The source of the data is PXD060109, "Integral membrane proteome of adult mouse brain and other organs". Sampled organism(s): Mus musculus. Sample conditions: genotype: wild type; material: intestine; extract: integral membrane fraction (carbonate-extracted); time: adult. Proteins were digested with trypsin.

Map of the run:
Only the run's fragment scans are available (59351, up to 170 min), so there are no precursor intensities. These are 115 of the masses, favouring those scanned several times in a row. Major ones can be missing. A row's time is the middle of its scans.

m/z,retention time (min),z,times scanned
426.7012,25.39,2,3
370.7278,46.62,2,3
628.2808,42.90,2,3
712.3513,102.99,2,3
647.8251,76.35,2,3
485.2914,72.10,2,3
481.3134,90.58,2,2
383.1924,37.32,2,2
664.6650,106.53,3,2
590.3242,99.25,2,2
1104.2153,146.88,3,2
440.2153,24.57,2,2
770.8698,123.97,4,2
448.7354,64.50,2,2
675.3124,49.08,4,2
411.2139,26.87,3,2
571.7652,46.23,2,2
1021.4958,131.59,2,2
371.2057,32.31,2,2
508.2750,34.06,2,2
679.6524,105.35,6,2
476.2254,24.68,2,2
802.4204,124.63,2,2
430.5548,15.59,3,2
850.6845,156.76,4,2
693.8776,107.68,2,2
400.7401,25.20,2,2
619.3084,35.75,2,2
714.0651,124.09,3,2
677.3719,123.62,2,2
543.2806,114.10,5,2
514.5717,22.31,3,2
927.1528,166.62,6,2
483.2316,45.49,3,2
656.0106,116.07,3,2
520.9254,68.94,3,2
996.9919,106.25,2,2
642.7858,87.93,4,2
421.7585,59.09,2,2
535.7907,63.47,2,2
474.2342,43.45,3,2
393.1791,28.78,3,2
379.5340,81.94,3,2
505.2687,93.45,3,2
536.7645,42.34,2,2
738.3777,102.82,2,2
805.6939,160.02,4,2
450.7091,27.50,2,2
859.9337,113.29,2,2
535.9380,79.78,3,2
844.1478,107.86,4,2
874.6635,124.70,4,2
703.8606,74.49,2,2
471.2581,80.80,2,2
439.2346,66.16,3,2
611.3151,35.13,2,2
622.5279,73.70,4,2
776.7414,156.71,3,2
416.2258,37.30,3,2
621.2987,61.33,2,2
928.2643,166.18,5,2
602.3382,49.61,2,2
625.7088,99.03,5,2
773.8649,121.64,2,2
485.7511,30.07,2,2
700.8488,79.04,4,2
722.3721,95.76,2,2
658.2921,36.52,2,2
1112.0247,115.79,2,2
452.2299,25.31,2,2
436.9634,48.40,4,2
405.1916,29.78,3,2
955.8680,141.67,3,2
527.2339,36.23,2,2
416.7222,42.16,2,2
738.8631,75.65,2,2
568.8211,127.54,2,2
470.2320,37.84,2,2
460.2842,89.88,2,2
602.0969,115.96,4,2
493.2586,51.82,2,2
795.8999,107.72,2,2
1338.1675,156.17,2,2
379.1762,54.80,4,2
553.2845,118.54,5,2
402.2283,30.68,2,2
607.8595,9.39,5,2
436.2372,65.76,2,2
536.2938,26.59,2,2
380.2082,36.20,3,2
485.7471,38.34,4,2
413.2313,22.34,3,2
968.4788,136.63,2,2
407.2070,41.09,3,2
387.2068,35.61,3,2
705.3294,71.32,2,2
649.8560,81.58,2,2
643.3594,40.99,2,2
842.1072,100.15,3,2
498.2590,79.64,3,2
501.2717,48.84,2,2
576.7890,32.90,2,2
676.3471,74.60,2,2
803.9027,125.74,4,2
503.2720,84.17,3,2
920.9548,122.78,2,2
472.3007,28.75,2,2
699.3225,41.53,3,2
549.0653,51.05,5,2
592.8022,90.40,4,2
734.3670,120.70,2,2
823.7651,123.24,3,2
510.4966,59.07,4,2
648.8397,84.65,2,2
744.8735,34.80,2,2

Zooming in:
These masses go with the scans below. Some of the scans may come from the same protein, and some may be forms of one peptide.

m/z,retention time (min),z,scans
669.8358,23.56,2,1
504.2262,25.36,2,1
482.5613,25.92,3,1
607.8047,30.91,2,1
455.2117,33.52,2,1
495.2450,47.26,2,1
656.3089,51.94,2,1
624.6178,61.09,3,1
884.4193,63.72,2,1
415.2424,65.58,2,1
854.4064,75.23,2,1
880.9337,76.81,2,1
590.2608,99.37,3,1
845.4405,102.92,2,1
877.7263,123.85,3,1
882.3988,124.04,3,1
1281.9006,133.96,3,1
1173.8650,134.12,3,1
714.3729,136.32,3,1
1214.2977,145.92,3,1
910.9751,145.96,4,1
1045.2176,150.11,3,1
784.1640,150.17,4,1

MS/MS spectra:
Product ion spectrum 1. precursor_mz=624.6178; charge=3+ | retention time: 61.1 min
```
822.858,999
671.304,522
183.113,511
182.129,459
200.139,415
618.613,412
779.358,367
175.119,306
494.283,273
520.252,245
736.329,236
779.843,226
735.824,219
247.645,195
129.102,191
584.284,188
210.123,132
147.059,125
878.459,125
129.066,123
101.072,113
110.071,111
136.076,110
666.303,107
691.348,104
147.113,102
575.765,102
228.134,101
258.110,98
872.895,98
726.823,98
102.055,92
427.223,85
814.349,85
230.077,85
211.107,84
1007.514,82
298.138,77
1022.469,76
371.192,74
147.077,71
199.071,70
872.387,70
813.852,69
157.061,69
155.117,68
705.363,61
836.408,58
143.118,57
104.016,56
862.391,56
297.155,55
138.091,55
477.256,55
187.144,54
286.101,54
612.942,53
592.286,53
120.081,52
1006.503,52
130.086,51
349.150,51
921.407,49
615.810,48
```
Suggested sequence: QVSSEC[+71.0371]QGEMLDYRR (0.90)
Peaks accounted for: 101.072 is a1, 102.055 is immonium E, 136.076 is immonium Y, 175.119 is y1, 200.139 is a2, 210.123 is b2-H2O, 211.107 is b2-NH3, 228.134 is b2, 247.645 is y3^2, 297.155 is b3-H2O, 298.138 is b3-NH3, 427.223 is y6^2, 477.256 is y3-NH3, 494.283 is y3, 520.252 is y8^2, 575.765 is y9-NH3^2, 584.284 is y9^2, 592.286 is y4-NH3, 618.613 is prec-H2O^3, 671.304 is y10^2, 705.363 is y5-NH3, 726.823 is y11-H2O^2, 735.824 is y11^2, 736.329 is y11^2 13C, 813.852 is y13-H2O^2, 814.349 is y13-NH3^2, 822.858 is y13^2, 836.408 is y6-NH3, 872.387 is y14^2, 872.895 is y14^2 13C, 1022.469 is y8-NH3

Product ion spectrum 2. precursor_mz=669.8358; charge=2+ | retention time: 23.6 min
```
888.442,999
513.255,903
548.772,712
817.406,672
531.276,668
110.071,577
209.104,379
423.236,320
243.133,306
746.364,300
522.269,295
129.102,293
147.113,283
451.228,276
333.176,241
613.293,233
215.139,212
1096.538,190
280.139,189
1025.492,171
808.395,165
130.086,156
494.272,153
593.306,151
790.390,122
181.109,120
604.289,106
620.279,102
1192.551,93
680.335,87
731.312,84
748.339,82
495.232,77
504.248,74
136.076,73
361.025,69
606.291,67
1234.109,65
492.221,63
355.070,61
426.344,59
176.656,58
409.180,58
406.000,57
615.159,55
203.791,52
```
Suggested sequence: IEAHAASQPTGEK (0.99)
Peaks accounted for: 110.071 is immonium H, 129.102 is y1-H2O, 130.086 is y1-NH3, 147.113 is y1, 181.109 is internal-AH-CO, 209.104 is internal-AH, 215.139 is a2, 243.133 is b2, 280.139 is internal-AHA, 333.176 is y3, 409.180 is internal-EAHA, 423.236 is a4, 451.228 is b4, 494.272 is a5, 495.232 is b10-NH3^2, 504.248 is b5-H2O, 513.255 is y10^2, 522.269 is b5, 531.276 is y5, 548.772 is y11^2, 593.306 is b6, 604.289 is y12-H2O^2, 613.293 is y12^2, 680.335 is b7, 746.364 is y7, 790.390 is b8-H2O, 808.395 is b8, 817.406 is y8, 888.442 is y9, 1025.492 is y10, 1096.538 is y11, 1192.551 is b12

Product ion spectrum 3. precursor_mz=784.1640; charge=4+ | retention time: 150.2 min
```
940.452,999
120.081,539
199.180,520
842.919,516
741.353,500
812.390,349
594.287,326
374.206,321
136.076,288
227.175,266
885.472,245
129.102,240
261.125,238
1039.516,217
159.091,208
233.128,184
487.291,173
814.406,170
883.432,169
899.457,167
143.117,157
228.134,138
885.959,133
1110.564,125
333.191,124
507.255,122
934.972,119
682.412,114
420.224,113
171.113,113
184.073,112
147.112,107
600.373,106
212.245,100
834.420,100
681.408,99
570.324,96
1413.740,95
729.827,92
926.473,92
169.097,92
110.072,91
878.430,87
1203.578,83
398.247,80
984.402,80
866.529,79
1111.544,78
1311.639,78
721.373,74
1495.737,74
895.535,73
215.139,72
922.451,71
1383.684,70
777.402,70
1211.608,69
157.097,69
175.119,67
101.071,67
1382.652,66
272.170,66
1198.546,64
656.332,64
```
Suggested sequence: LLPYLITLGDAVHNFADGLAVGAAFSSSWK (0.90)
Peaks accounted for: 110.072 is immonium H, 120.081 is immonium F, 129.102 is y1-H2O, 136.076 is immonium Y, 143.117 is internal-LG-CO, 147.112 is y1, 157.097 is internal-VG, 159.091 is immonium W, 171.113 is internal-LG, 199.180 is a2, 215.139 is internal-IT, 227.175 is b2, 228.134 is internal-AVG, 233.128 is internal-PY-CO, 261.125 is internal-PY, 333.191 is y2, 374.206 is internal-LPY, 420.224 is y3, 487.291 is b4, 507.255 is y4, 594.287 is y5, 600.373 is b5, 741.353 is y6, 812.390 is y7, 883.432 is y8, 940.452 is y9, 1039.516 is y10, 1110.564 is y11

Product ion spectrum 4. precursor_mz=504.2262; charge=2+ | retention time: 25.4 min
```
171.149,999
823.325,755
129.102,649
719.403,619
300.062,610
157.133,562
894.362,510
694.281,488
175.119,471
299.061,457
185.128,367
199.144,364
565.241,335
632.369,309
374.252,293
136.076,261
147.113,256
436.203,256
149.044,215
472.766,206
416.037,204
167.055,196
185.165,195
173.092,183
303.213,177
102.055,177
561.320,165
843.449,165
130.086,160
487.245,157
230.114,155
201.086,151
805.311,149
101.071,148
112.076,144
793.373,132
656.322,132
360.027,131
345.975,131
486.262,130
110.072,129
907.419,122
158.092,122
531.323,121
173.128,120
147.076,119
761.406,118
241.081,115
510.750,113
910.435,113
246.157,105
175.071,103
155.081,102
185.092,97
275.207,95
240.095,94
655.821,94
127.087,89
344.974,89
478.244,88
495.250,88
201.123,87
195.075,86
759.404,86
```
Suggested sequence: LAEEESC[+71.0371]R (0.75)
Peaks accounted for: 102.055 is immonium E, 157.133 is a2, 158.092 is y1-NH3, 175.119 is y1, 185.128 is b2, 436.203 is y3, 565.241 is y4, 694.281 is y5, 805.311 is y6-H2O, 823.325 is y6, 894.362 is y7

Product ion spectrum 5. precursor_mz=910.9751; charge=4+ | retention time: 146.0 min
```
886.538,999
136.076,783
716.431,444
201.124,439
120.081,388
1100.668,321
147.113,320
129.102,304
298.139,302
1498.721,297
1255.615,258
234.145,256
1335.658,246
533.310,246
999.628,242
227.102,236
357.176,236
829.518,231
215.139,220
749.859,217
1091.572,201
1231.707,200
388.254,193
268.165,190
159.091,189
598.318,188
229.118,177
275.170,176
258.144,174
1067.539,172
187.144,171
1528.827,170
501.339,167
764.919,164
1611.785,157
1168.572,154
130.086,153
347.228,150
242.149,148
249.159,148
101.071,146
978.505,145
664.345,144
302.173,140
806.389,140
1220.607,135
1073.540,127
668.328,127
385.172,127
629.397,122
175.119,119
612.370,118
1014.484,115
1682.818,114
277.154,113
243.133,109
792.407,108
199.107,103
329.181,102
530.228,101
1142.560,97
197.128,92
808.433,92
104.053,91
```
Suggested sequence: DIQAGLLASHVDDYLATLESPEAMTLGLSQLLQK (0.99)
Peaks accounted for: 101.071 is immonium Q, 104.053 is immonium M, 129.102 is y1-H2O, 130.086 is y1-NH3, 136.076 is immonium Y, 147.113 is y1, 187.144 is internal-TL-CO, 197.128 is internal-TL-H2O, 199.107 is internal-PE-CO, 201.124 is a2, 215.139 is internal-TL, 227.102 is internal-PE, 229.118 is b2, 242.149 is internal-IQ, 243.133 is internal-LE, 249.159 is internal-YL-CO, 258.144 is y2-NH3, 275.170 is y2, 277.154 is internal-YL, 298.139 is internal-PEA, 329.181 is a3, 357.176 is b3, 385.172 is internal-SPEA, 388.254 is y3, 501.339 is y4, 530.228 is internal-PEAMT, 598.318 is b6, 612.370 is y5-NH3, 629.397 is y5, 668.328 is b13^2, 716.431 is y6, 749.859 is b14^2, 764.919 is y14^2, 806.389 is b15^2, 808.433 is y15^2, 829.518 is y7, 886.538 is y8, 999.628 is y9, 1100.668 is y10, 1220.607 is b12, 1231.707 is y11, 1335.658 is b13, 1498.721 is b14, 1528.827 is y14, 1611.785 is b15, 1682.818 is b16

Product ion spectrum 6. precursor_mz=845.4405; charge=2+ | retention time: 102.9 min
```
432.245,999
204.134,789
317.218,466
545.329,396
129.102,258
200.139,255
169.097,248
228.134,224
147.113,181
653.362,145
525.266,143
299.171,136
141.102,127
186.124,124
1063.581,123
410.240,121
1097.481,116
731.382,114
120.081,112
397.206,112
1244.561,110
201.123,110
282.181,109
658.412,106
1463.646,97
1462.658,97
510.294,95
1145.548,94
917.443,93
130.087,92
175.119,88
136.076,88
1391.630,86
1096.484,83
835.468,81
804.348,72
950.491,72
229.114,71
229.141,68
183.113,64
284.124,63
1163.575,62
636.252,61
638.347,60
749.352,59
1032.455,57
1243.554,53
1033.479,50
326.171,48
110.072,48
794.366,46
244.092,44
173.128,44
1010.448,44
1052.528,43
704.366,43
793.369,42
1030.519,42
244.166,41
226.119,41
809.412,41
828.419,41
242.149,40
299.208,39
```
Suggested sequence: LDPALQDKC[+47.9847]LIDLGK (0.90)
Peaks accounted for: 129.102 is y1-H2O, 130.087 is y1-NH3, 141.102 is internal-PA-CO, 147.113 is y1, 169.097 is internal-PA, 186.124 is y2-H2O, 201.123 is a2, 204.134 is y2, 242.149 is internal-LQ, 244.092 is internal-QD, 282.181 is internal-PAL, 284.124 is internal-DPA, 299.208 is y3-H2O, 317.218 is y3, 326.171 is b3, 397.206 is b4, 410.240 is internal-PALQ, 432.245 is y4, 510.294 is b5, 525.266 is internal-PALQD, 545.329 is y5, 638.347 is b6, 653.362 is internal-PALQDK, 658.412 is y6, 731.382 is y13^2, 809.412 is y7, 1032.455 is b9, 1052.528 is y9, 1145.548 is b10

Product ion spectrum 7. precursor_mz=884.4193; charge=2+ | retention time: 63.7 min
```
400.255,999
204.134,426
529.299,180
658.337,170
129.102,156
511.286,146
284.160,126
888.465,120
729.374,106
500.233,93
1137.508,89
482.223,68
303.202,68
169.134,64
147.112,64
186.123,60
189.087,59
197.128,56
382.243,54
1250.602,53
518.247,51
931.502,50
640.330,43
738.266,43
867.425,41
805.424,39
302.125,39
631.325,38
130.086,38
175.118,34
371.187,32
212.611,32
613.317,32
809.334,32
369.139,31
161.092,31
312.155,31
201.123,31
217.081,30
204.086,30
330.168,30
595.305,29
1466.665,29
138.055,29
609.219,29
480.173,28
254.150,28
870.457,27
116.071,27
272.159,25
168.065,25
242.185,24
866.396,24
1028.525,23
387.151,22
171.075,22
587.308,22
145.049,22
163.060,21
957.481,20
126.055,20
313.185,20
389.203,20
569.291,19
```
Suggested sequence: STISEIKEC[+47.9847]AEEPVGK (0.90)
Peaks accounted for: 129.102 is y1-H2O, 130.086 is y1-NH3, 147.112 is y1, 161.092 is a2, 169.134 is internal-PV-CO, 171.075 is b2-H2O, 186.123 is y2-H2O, 189.087 is b2, 197.128 is internal-PV, 201.123 is internal-IS, 204.134 is y2, 217.081 is internal-SE, 242.185 is internal-IK, 254.150 is internal-PVG, 284.160 is b3-H2O, 303.202 is y3, 312.155 is internal-ISE-H2O, 330.168 is internal-ISE, 382.243 is y4-H2O, 389.203 is b4, 400.255 is y4, 480.173 is internal-KEC[+47.9847]A, 500.233 is b5-H2O, 511.286 is y5-H2O, 518.247 is b5, 529.299 is y5, 613.317 is b6-H2O, 631.325 is b6, 640.330 is y6-H2O, 658.337 is y6, 729.374 is y7, 870.457 is b8-H2O, 888.465 is b8, 1137.508 is y10, 1250.602 is y11, 1466.665 is y13

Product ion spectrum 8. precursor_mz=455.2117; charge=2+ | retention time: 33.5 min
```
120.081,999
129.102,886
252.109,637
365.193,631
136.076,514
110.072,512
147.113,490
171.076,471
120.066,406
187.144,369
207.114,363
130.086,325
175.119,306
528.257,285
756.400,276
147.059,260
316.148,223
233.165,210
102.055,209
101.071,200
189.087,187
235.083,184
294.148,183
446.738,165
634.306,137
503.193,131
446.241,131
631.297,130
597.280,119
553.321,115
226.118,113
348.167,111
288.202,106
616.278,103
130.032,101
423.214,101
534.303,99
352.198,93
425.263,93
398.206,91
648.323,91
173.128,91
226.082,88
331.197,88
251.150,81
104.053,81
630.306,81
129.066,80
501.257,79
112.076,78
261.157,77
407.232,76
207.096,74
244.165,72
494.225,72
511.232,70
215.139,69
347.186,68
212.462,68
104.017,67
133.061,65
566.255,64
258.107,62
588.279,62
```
Suggested sequence: TLHC[+47.9847]LM[+15.9949]K (0.70)
Peaks accounted for: 104.053 is immonium M, 110.072 is immonium H, 129.102 is y1-H2O, 130.086 is y1-NH3, 147.113 is y1, 187.144 is a2, 215.139 is b2, 294.148 is y2, 352.198 is b3, 407.232 is y3, 423.214 is prec-CH4SO^2, 494.225 is y4-CH4SO, 503.193 is b4, 588.279 is a5, 616.278 is b5

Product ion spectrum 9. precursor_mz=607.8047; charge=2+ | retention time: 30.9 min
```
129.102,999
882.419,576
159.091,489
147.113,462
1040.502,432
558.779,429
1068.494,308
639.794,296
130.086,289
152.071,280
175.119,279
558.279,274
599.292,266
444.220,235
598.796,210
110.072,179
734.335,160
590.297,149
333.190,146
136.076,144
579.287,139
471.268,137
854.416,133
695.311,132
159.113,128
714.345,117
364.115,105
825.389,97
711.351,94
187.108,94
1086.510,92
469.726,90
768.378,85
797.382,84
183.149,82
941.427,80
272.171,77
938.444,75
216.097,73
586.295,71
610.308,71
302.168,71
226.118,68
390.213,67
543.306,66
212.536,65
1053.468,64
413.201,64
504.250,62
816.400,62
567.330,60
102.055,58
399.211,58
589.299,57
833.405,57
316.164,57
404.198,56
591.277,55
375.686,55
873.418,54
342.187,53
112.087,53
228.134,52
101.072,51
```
Suggested sequence: RGGAGPGGTGGGWK (0.99)
Peaks accounted for: 112.087 is immonium R-NH3, 129.102 is y1-H2O, 130.086 is y1-NH3, 147.113 is y1, 159.091 is immonium W, 216.097 is internal-GGT, 226.118 is internal-AGP, 316.164 is y2-NH3, 333.190 is y2, 342.187 is b4, 375.686 is b10-H2O^2, 390.213 is y3, 399.211 is b5, 404.198 is b11-H2O^2, 413.201 is b11^2, 504.250 is y5, 598.796 is prec-H2O^2, 599.292 is prec-NH3^2, 610.308 is b8, 711.351 is b9, 768.378 is b10, 816.400 is y9, 825.389 is b11, 854.416 is a12, 873.418 is y10, 882.419 is b12, 1040.502 is y13-H2O, 1068.494 is b13

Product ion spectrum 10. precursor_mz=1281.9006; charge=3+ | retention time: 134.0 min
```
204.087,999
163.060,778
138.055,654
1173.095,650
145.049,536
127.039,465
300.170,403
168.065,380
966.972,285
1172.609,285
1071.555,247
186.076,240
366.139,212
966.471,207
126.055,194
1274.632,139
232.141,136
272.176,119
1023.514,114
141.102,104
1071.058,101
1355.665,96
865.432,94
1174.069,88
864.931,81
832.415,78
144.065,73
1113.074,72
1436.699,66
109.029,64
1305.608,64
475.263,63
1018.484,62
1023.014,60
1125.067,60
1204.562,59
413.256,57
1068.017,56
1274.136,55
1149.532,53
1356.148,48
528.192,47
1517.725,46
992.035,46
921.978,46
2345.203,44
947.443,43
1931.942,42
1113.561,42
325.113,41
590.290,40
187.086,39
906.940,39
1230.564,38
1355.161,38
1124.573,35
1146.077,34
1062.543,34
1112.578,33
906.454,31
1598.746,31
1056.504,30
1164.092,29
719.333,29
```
Suggested sequence: LWLPVN[+1702.5813]LTWADLEDKDGR (0.90)
Peaks accounted for: 138.055 is oxonium HexNAc fragment, 144.065 is oxonium HexNAc fragment, 168.065 is oxonium HexNAc-2H2O, 186.076 is oxonium HexNAc-H2O, 204.087 is oxonium HexNAc, 232.141 is y2, 272.176 is a2, 300.170 is b2, 366.139 is oxonium HexHexNAc, 413.256 is b3, 475.263 is y4, 528.192 is oxonium Hex2HexNAc, 590.290 is y5, 719.333 is y6, 832.415 is y7, 864.931 is y15^2, 865.432 is y15^2 13C, 947.443 is y8, 1018.484 is y9, 1071.058 is Y0^2, 1071.555 is Y0^2 13C, 1204.562 is y10, 1274.136 is Y2^2, 1274.632 is Y2^2 13C, 1305.608 is y11, 1355.161 is Y3^2, 1355.665 is Y3^2 13C

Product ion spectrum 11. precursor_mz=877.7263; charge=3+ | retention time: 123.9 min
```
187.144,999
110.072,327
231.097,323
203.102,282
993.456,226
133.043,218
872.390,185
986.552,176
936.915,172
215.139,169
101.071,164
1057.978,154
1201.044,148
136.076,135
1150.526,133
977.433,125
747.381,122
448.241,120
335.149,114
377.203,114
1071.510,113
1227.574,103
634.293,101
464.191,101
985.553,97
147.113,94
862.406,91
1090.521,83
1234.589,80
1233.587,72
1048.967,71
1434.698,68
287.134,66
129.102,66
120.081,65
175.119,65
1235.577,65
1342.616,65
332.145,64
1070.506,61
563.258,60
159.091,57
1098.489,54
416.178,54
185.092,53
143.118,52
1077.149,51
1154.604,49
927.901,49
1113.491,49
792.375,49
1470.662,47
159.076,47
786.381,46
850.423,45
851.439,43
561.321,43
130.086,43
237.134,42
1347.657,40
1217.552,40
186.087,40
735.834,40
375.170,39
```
Suggested sequence: TETGQELEC[+57.0215]LQDHLDDLAVEC[+57.0215]R (0.99)
Peaks accounted for: 101.071 is immonium Q, 110.072 is immonium H, 133.043 is immonium C(cam), 159.076 is internal-TG, 175.119 is y1, 186.087 is internal-GQ, 203.102 is a2, 231.097 is b2, 287.134 is internal-TGQ, 332.145 is b3, 335.149 is y2, 416.178 is internal-ETGQ, 464.191 is y3, 563.258 is y4, 634.293 is y5, 735.834 is y12^2, 747.381 is y6, 792.375 is y13^2, 862.406 is y7, 872.390 is y14^2, 927.901 is y15-H2O^2, 936.915 is y15^2, 977.433 is y8, 993.456 is y16^2, 1048.967 is y17-H2O^2, 1057.978 is y17^2, 1090.521 is y9, 1113.491 is y18-NH3^2, 1150.526 is y19^2, 1201.044 is y20^2, 1227.574 is y10, 1342.616 is y11, 1470.662 is y12

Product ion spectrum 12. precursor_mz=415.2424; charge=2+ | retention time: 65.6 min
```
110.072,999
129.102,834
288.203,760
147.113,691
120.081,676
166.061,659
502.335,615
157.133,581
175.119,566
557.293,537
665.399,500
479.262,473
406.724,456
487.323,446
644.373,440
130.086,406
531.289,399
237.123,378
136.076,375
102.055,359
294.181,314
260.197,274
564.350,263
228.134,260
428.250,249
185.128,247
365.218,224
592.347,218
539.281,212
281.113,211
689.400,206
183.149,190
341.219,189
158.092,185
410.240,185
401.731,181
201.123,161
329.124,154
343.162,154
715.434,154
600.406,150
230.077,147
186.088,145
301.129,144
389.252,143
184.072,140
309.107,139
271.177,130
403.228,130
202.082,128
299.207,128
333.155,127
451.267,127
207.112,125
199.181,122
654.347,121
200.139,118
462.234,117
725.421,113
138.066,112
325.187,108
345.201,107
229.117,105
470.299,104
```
Suggested sequence: NDINLLK (0.99)
Peaks accounted for: 129.102 is y1-H2O, 130.086 is y1-NH3, 147.113 is y1, 202.082 is a2, 230.077 is b2, 260.197 is y2, 343.162 is b3, 406.724 is prec-NH3^2, 470.299 is y4-NH3, 487.323 is y4, 600.406 is y5, 715.434 is y6
Probable co-eluting peptide: KAVEEPLNAFK/3 at m/z 415.90, with 200.139 is b2, 294.181 is y2, 299.207 is b3, 365.218 is y3, 428.250 is b4, 479.262 is y4, 557.293 is b5, 592.347 is y5, 654.347 is b6, 689.400 is y6

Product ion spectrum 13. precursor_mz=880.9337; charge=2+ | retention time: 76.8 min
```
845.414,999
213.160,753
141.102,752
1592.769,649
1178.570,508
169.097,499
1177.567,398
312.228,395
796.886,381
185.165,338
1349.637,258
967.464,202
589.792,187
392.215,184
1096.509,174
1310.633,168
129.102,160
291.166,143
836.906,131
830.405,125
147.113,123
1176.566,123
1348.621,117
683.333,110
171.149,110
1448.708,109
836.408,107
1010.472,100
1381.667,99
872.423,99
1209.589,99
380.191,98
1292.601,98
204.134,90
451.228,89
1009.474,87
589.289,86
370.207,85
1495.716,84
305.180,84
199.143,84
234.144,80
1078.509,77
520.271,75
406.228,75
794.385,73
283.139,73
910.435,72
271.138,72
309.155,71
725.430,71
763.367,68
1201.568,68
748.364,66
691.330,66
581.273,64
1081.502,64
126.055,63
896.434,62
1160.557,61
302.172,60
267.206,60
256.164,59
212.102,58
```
Suggested sequence: APPNATLEHFYQTSGK (0.99)
Peaks accounted for: 129.102 is y1-H2O, 141.102 is a2, 147.113 is y1, 169.097 is b2, 204.134 is y2, 212.102 is internal-PN, 283.139 is internal-PNA, 291.166 is y3, 309.155 is internal-PPN, 380.191 is b4, 392.215 is y4, 451.228 is b5, 520.271 is y5, 683.333 is y6, 691.330 is y12^2, 748.364 is y13^2, 796.886 is y14^2, 830.405 is y7, 836.408 is y15-H2O^2, 836.906 is y15-NH3^2, 845.414 is y15^2, 872.423 is prec-NH3^2, 967.464 is y8, 1078.509 is y9-H2O, 1096.509 is y9, 1209.589 is y10, 1310.633 is y11, 1381.667 is y12, 1495.716 is y13, 1592.769 is y14

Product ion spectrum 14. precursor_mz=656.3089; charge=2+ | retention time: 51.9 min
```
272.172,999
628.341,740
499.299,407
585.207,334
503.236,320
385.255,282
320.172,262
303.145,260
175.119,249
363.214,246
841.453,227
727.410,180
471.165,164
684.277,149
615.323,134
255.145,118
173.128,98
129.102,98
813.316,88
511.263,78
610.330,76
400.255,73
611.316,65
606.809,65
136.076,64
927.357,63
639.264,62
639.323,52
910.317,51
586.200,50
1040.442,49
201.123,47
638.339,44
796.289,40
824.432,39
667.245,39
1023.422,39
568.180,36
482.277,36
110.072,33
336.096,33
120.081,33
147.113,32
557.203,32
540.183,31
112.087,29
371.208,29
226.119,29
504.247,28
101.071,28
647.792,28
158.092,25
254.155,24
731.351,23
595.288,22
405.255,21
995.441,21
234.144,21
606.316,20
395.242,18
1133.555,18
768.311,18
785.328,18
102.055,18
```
Suggested sequence: YRC[+47.9847]NVENLPR (0.90)
Peaks accounted for: 102.055 is immonium E, 112.087 is immonium R-NH3, 136.076 is immonium Y, 158.092 is y1-NH3, 175.119 is y1, 255.145 is y2-NH3, 272.172 is y2, 303.145 is b2-NH3, 320.172 is b2, 385.255 is y3, 471.165 is b3, 482.277 is y4-NH3, 499.299 is y4, 568.180 is b4-NH3, 585.207 is b4, 610.330 is y5-H2O, 611.316 is y5-NH3, 628.341 is y5, 647.792 is prec-NH3^2, 667.245 is b5-NH3, 684.277 is b5, 727.410 is y6, 785.328 is a6, 796.289 is b6-NH3, 813.316 is b6, 824.432 is y7-NH3, 841.453 is y7, 927.357 is b7, 1023.422 is b8-NH3, 1040.442 is b8

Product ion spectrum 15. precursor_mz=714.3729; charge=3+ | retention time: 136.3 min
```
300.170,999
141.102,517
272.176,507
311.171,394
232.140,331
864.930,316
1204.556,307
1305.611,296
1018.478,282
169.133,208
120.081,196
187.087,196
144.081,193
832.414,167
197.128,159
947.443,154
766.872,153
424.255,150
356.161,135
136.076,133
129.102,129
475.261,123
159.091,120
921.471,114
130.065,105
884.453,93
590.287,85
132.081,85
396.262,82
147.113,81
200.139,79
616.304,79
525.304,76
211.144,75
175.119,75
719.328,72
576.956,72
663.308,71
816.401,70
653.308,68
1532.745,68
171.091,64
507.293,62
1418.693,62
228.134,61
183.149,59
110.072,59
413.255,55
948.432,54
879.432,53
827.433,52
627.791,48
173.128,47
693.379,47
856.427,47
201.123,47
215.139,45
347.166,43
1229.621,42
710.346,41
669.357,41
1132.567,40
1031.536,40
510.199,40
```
Suggested sequence: LWLPVNLTWADLEDKDGR (0.99)
Peaks accounted for: 159.091 is immonium W, 169.133 is internal-PV-CO, 175.119 is y1, 183.149 is internal-LP-CO, 197.128 is internal-PV, 200.139 is internal-NL-CO, 211.144 is internal-LP, 215.139 is internal-LT, 228.134 is internal-NL, 232.140 is y2, 272.176 is a2, 300.170 is b2, 311.171 is internal-PVN, 347.166 is y3, 413.255 is b3, 424.255 is internal-LPVN, 475.261 is y4, 525.304 is internal-PVNLT, 576.956 is y15^3, 590.287 is y5, 653.308 is y11^2, 719.328 is y6, 766.872 is y13^2, 816.401 is y14^2, 832.414 is y7, 864.930 is y15^2, 921.471 is y16^2, 947.443 is y8, 1018.478 is y9, 1204.556 is y10, 1305.611 is y11, 1418.693 is y12, 1532.745 is y13

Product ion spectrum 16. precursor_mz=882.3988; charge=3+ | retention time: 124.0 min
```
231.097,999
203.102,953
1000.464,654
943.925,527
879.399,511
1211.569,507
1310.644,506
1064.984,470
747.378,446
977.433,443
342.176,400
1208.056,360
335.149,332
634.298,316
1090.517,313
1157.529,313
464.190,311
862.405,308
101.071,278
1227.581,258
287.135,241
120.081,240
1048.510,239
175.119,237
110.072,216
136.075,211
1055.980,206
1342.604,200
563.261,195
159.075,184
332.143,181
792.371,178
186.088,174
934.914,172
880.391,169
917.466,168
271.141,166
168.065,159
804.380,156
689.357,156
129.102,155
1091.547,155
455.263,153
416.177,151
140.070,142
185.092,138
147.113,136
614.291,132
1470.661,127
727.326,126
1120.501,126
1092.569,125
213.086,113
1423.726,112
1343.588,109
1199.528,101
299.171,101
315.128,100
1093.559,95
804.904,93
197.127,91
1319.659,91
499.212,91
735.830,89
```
Compared with scan 11, the neutral mass is about 14.02 Da heavier. The peaks in common include that scan's y7, y8, y9, y10, y11, y12, y12^2 and y13^2. Moved by the same mass, divided by the ion's charge: that scan's y14^2 to 879.399, y15^2 to 943.925, y16^2 to 1000.464, y17^2 to 1064.984, y19^2 to 1157.529.
Suggested sequence: TETGQELEC[+71.0371]LQDHLDDLAVEC[+57.0215]R (0.90)
Peaks accounted for: 101.071 is immonium Q, 110.072 is immonium H, 159.075 is internal-TG, 175.119 is y1, 186.088 is internal-GQ, 203.102 is a2, 213.086 is b2-H2O, 231.097 is b2, 287.135 is internal-TGQ, 315.128 is internal-GQE, 332.143 is b3, 335.149 is y2, 416.177 is internal-ETGQ, 464.190 is y3, 499.212 is b5-H2O, 563.261 is y4, 614.291 is y10^2, 634.298 is y5, 727.326 is y12-NH3^2, 735.830 is y12^2, 747.378 is y6, 792.371 is y13^2, 862.405 is y7, 879.399 is y14^2, 934.914 is y15-H2O^2, 943.925 is y15^2, 977.433 is y8, 1000.464 is y16^2, 1055.980 is y17-H2O^2, 1064.984 is y17^2, 1090.517 is y9, 1120.501 is y18-NH3^2, 1157.529 is y19^2, 1199.528 is y20-NH3^2, 1208.056 is y20^2, 1227.581 is y10, 1342.604 is y11, 1470.661 is y12

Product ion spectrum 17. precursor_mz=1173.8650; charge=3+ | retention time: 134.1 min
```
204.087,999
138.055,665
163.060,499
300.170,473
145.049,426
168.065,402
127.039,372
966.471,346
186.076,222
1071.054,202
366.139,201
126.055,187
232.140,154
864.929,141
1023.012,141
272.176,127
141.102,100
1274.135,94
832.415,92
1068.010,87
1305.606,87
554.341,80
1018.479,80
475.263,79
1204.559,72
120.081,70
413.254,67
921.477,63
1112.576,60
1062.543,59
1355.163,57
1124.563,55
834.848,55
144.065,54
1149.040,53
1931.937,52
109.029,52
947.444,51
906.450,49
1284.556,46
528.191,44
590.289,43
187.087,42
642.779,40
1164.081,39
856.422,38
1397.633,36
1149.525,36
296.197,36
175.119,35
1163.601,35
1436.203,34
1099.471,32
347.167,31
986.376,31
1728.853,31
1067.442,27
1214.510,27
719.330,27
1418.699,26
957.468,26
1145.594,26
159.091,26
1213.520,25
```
Suggested sequence: LWLPVN[+1378.4757]LTWADLEDKDGR (0.90)
Peaks accounted for: 138.055 is oxonium HexNAc fragment, 144.065 is oxonium HexNAc fragment, 159.091 is immonium W, 168.065 is oxonium HexNAc-2H2O, 175.119 is y1, 186.076 is oxonium HexNAc-H2O, 204.087 is oxonium HexNAc, 232.140 is y2, 272.176 is a2, 300.170 is b2, 347.167 is y3, 366.139 is oxonium HexHexNAc, 413.254 is b3, 475.263 is y4, 528.191 is oxonium Hex2HexNAc, 590.289 is y5, 719.330 is y6, 832.415 is y7, 856.422 is y15-NH3^2, 864.929 is y15^2, 921.477 is y16^2, 947.444 is y8, 1018.479 is y9, 1071.054 is Y0^2, 1204.559 is y10, 1274.135 is Y2^2, 1305.606 is y11, 1355.163 is Y3^2, 1418.699 is y12, 1728.853 is y15

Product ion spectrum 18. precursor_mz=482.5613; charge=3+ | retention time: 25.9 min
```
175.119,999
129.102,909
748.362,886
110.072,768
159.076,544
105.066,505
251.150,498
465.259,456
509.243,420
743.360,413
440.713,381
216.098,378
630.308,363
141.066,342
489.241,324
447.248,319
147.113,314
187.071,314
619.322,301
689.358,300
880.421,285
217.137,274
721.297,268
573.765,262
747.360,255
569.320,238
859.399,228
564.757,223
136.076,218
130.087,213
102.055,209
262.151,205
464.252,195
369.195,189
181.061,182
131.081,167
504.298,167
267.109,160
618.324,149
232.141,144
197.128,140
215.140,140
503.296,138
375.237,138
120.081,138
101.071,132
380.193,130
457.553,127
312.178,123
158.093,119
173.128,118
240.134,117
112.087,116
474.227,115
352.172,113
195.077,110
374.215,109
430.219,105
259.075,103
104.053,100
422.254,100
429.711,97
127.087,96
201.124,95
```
Suggested sequence: GEIEHHC[+71.0371]SGLHR (0.90)
Peaks accounted for: 102.055 is immonium E, 110.072 is immonium H, 112.087 is immonium R-NH3, 158.093 is y1-NH3, 159.076 is a2, 175.119 is y1, 187.071 is b2, 312.178 is y2, 380.193 is internal-IEH, 440.713 is y7^2, 465.259 is y4-NH3, 509.243 is y8^2, 564.757 is y9-H2O^2, 569.320 is y5, 573.765 is y9^2, 630.308 is y10^2, 743.360 is y6, 880.421 is y7

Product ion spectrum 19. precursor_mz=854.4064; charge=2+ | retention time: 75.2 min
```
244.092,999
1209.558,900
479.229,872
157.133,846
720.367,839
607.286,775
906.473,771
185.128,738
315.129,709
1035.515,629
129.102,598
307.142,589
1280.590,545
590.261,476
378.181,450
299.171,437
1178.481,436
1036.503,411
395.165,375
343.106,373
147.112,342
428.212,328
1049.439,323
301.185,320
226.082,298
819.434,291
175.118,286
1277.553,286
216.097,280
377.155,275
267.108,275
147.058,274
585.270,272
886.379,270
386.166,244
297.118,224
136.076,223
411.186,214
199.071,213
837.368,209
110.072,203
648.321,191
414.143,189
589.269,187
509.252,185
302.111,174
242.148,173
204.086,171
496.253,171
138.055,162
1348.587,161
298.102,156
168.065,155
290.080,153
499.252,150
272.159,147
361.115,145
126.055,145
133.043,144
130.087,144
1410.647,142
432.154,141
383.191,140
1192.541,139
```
Suggested sequence: ALNEAC[+71.0371]ESVIQTAC[+57.0215]K (0.90)
Peaks accounted for: 129.102 is y1-H2O, 130.087 is y1-NH3, 133.043 is immonium C(cam), 147.112 is y1, 157.133 is a2, 185.128 is b2, 216.097 is internal-NE-CO, 226.082 is internal-NE-H2O, 242.148 is internal-IQ, 244.092 is internal-NE, 297.118 is internal-NEA-H2O, 299.171 is b3, 307.142 is y2, 315.129 is internal-NEA, 378.181 is y3, 411.186 is b4-NH3, 428.212 is b4, 479.229 is y4, 499.252 is b5, 509.252 is y9-H2O^2, 589.269 is y5-H2O, 590.261 is y5-NH3, 607.286 is y5, 720.367 is y6, 819.434 is y7, 906.473 is y8, 1035.515 is y9, 1192.541 is y10-NH3, 1209.558 is y10, 1280.590 is y11

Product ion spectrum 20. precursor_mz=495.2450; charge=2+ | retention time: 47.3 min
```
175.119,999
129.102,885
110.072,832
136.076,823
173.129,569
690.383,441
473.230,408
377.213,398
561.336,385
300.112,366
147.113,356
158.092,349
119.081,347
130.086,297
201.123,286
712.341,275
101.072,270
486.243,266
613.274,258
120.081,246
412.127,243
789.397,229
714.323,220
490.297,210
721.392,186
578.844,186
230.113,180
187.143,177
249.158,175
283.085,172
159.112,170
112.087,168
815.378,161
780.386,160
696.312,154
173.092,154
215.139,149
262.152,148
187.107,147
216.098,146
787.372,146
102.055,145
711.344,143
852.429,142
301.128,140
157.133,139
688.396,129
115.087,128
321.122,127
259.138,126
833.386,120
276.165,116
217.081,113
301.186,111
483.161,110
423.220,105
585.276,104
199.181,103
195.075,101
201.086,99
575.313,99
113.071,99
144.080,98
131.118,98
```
Suggested sequence: C[+39.9949]REALTTR (0.75)
Peaks accounted for: 102.055 is immonium E, 112.087 is immonium R-NH3, 158.092 is y1-NH3, 175.119 is y1, 259.138 is y2-NH3, 276.165 is y2, 283.085 is b2-NH3, 300.112 is b2, 377.213 is y3, 412.127 is b3-NH3, 483.161 is b4-NH3, 486.243 is prec-H2O^2, 490.297 is y4, 561.336 is y5, 585.276 is a5, 613.274 is b5, 690.383 is y6, 696.312 is b6-H2O, 714.323 is b6, 787.372 is a7, 815.378 is b7

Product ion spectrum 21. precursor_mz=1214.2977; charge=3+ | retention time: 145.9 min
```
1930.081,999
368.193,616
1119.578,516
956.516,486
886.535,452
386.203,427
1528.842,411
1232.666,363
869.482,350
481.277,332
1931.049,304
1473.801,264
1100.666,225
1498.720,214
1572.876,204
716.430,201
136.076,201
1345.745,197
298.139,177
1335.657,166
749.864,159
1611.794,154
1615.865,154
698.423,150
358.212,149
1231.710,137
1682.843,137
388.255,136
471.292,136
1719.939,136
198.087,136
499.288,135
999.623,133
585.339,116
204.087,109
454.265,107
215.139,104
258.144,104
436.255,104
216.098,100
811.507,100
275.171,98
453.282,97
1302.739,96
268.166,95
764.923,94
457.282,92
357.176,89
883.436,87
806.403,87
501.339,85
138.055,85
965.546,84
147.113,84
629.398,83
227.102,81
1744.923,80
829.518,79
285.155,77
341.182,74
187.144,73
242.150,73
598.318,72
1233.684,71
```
The same neutral mass as scan 5, in a different charge state and at about the same time. The peaks in common include that scan's y6, y7, y8, y9, y10, y11, y14 and y14^2.
Suggested sequence: DIQAGLLASHVDDYLATLESPEAMTLGLSQLLQK (0.99)
Peaks accounted for: 136.076 is immonium Y, 147.113 is y1, 242.150 is internal-AGL, 258.144 is y2-NH3, 275.171 is y2, 298.139 is internal-PEA, 357.176 is b3, 388.255 is y3, 501.339 is y4, 598.318 is b6, 629.398 is y5, 698.423 is y6-H2O, 716.430 is y6, 749.864 is b14^2, 764.923 is y14^2, 806.403 is b15^2, 811.507 is y7-H2O, 829.518 is y7, 869.482 is b9, 883.436 is b17-H2O^2, 886.535 is y8, 999.623 is y9, 1100.666 is y10, 1231.710 is y11, 1302.739 is y12, 1335.657 is b13, 1498.720 is b14, 1528.842 is y14, 1611.794 is b15, 1615.865 is y15, 1682.843 is b16, 1744.923 is y16
Probable co-eluting peptide: GLNTIPLFVQLLYSPIENIQR/2 at m/z 1214.68, with 285.155 is b3, 386.203 is b4, 499.288 is b5, 956.516 is y8, 1119.578 is y9, 1232.666 is y10, 1345.745 is y11, 1473.801 is y12, 1572.876 is y13, 1719.939 is y14, 1930.081 is y16

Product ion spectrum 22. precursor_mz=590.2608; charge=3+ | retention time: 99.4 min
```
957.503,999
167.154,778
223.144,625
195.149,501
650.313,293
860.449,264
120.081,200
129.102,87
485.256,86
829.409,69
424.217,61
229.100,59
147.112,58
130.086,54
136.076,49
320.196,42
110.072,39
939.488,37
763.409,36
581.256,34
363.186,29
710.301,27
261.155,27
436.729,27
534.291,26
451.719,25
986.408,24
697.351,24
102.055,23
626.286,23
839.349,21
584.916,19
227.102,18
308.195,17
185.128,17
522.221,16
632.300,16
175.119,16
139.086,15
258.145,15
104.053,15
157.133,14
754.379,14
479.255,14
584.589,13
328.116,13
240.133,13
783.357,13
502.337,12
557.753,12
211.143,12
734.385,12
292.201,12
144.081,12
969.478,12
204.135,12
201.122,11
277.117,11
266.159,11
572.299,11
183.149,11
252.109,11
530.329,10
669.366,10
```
Suggested sequence: C[+57.0215]LFN[-17.0265]HKFEESMSEK (0.40)
Peaks accounted for: 102.055 is immonium E, 104.053 is immonium M, 110.072 is immonium H, 120.081 is immonium F, 129.102 is y1-H2O, 130.086 is y1-NH3, 147.112 is y1, 258.145 is y2-H2O, 363.186 is y3, 557.753 is y9^2, 581.256 is y5, 584.589 is prec-NH3^3, 626.286 is y10^2, 710.301 is y6, 783.357 is b6, 839.349 is y7, 986.408 is y8

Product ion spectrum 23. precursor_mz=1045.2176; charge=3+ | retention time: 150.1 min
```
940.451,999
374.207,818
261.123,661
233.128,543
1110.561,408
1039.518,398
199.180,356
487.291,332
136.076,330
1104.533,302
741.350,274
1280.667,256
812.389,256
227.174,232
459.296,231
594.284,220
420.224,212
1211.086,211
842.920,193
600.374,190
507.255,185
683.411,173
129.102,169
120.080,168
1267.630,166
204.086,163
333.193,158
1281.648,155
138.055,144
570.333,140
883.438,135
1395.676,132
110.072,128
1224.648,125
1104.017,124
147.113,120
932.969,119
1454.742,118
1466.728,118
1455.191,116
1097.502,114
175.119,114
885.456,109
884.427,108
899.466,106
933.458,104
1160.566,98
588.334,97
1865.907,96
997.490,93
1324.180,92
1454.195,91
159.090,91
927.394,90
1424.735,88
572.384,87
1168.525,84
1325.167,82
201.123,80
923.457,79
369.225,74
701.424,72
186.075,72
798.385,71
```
Same neutral mass as scan 3, in a different charge state and at about the same time. Recurring here: scan 3's y4, y5, y6, y7, y8, y9, y10 and y11.
Suggested sequence: LLPYLITLGDAVHNFADGLAVGAAFSSSWK (0.99)
Peaks accounted for: 110.072 is immonium H, 120.080 is immonium F, 129.102 is y1-H2O, 136.076 is immonium Y, 147.113 is y1, 159.090 is immonium W, 199.180 is a2, 227.174 is b2, 233.128 is internal-PY-CO, 261.123 is internal-PY, 333.193 is y2, 374.207 is internal-LPY, 420.224 is y3, 459.296 is a4, 487.291 is b4, 507.255 is y4, 588.334 is internal-PYLIT, 594.284 is y5, 600.374 is b5, 701.424 is internal-PYLITL, 741.350 is y6, 798.385 is y16-H2O^2, 812.389 is y7, 883.438 is y8, 932.969 is y18^2, 940.451 is y9, 1039.518 is y10, 1104.017 is y22^2, 1110.561 is y11, 1160.566 is y23^2, 1211.086 is y24^2, 1267.630 is y25^2, 1280.667 is y13, 1324.180 is y26^2, 1395.676 is y14, 1466.728 is y15

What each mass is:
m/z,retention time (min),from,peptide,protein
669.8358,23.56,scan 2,IEAHAASQPTGEK,Slc39a4
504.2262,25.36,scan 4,LAEEESC[+71.0371]R (uncertain),"Glg1, if the peptide is right"
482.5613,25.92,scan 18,GEIEHHC[+71.0371]SGLHR,Glg1
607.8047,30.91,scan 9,RGGAGPGGTGGGWK,Glg1
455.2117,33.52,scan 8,TLHC[+47.9847]LM[+15.9949]K (uncertain),"Glg1, if the peptide is right"
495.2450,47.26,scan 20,C[+39.9949]REALTTR (uncertain),"Glg1 (or a close relative), if the peptide is right"
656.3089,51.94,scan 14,YRC[+47.9847]NVENLPR,Glg1
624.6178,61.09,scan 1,QVSSEC[+71.0371]QGEMLDYRR,Glg1
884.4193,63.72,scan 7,STISEIKEC[+47.9847]AEEPVGK,Glg1
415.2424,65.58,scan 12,NDINLLK,Glg1
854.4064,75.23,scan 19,ALNEAC[+71.0371]ESVIQTAC[+57.0215]K,Glg1
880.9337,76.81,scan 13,APPNATLEHFYQTSGK,Cers2
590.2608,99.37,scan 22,C[+57.0215]LFN[-17.0265]HKFEESMSEK (only a guess),"Glg1, if the peptide is right"
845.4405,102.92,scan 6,LDPALQDKC[+47.9847]LIDLGK,Glg1
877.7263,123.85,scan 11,TETGQELEC[+57.0215]LQDHLDDLAVEC[+57.0215]R,Glg1
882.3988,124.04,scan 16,TETGQELEC[+71.0371]LQDHLDDLAVEC[+57.0215]R,Glg1
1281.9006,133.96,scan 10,LWLPVN[+1702.5813]LTWADLEDKDGR,Cers2
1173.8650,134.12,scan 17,LWLPVN[+1378.4757]LTWADLEDKDGR,Cers2
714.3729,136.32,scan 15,LWLPVNLTWADLEDKDGR,Cers2
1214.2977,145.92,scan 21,DIQAGLLASHVDDYLATLESPEAMTLGLSQLLQK,Slc39a4
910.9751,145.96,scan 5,DIQAGLLASHVDDYLATLESPEAMTLGLSQLLQK,Slc39a4
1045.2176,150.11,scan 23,LLPYLITLGDAVHNFADGLAVGAAFSSSWK,Slc39a4
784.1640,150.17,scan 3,LLPYLITLGDAVHNFADGLAVGAAFSSSWK,Slc39a4

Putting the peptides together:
- Scans 1, 6, 7, 9, 11, 12, 14, 16, 18 and 19: 9 peptides of Golgi apparatus protein 1 (Glg1, Q61543). These scans cover residues 94-107, 178-193, 239-245, 379-388, 410-424, 442-453, 498-512, 627-641 and 647-668 of its 1175 residues. Scans 4, 8, 20 and 22 may belong here too.
- Scans 2, 3, 5, 21 and 23: 3 peptides of Zinc transporter ZIP4 (Slc39a4, Q78IQ7). These scans cover residues 112-158 and 508-537 of its 660 residues.
- Scans 10, 13, 15 and 17: 2 peptides of Ceramide synthase 2 (Cers2, Q924Z4). These scans cover residues 14-31 and 78-93 of its 380 residues.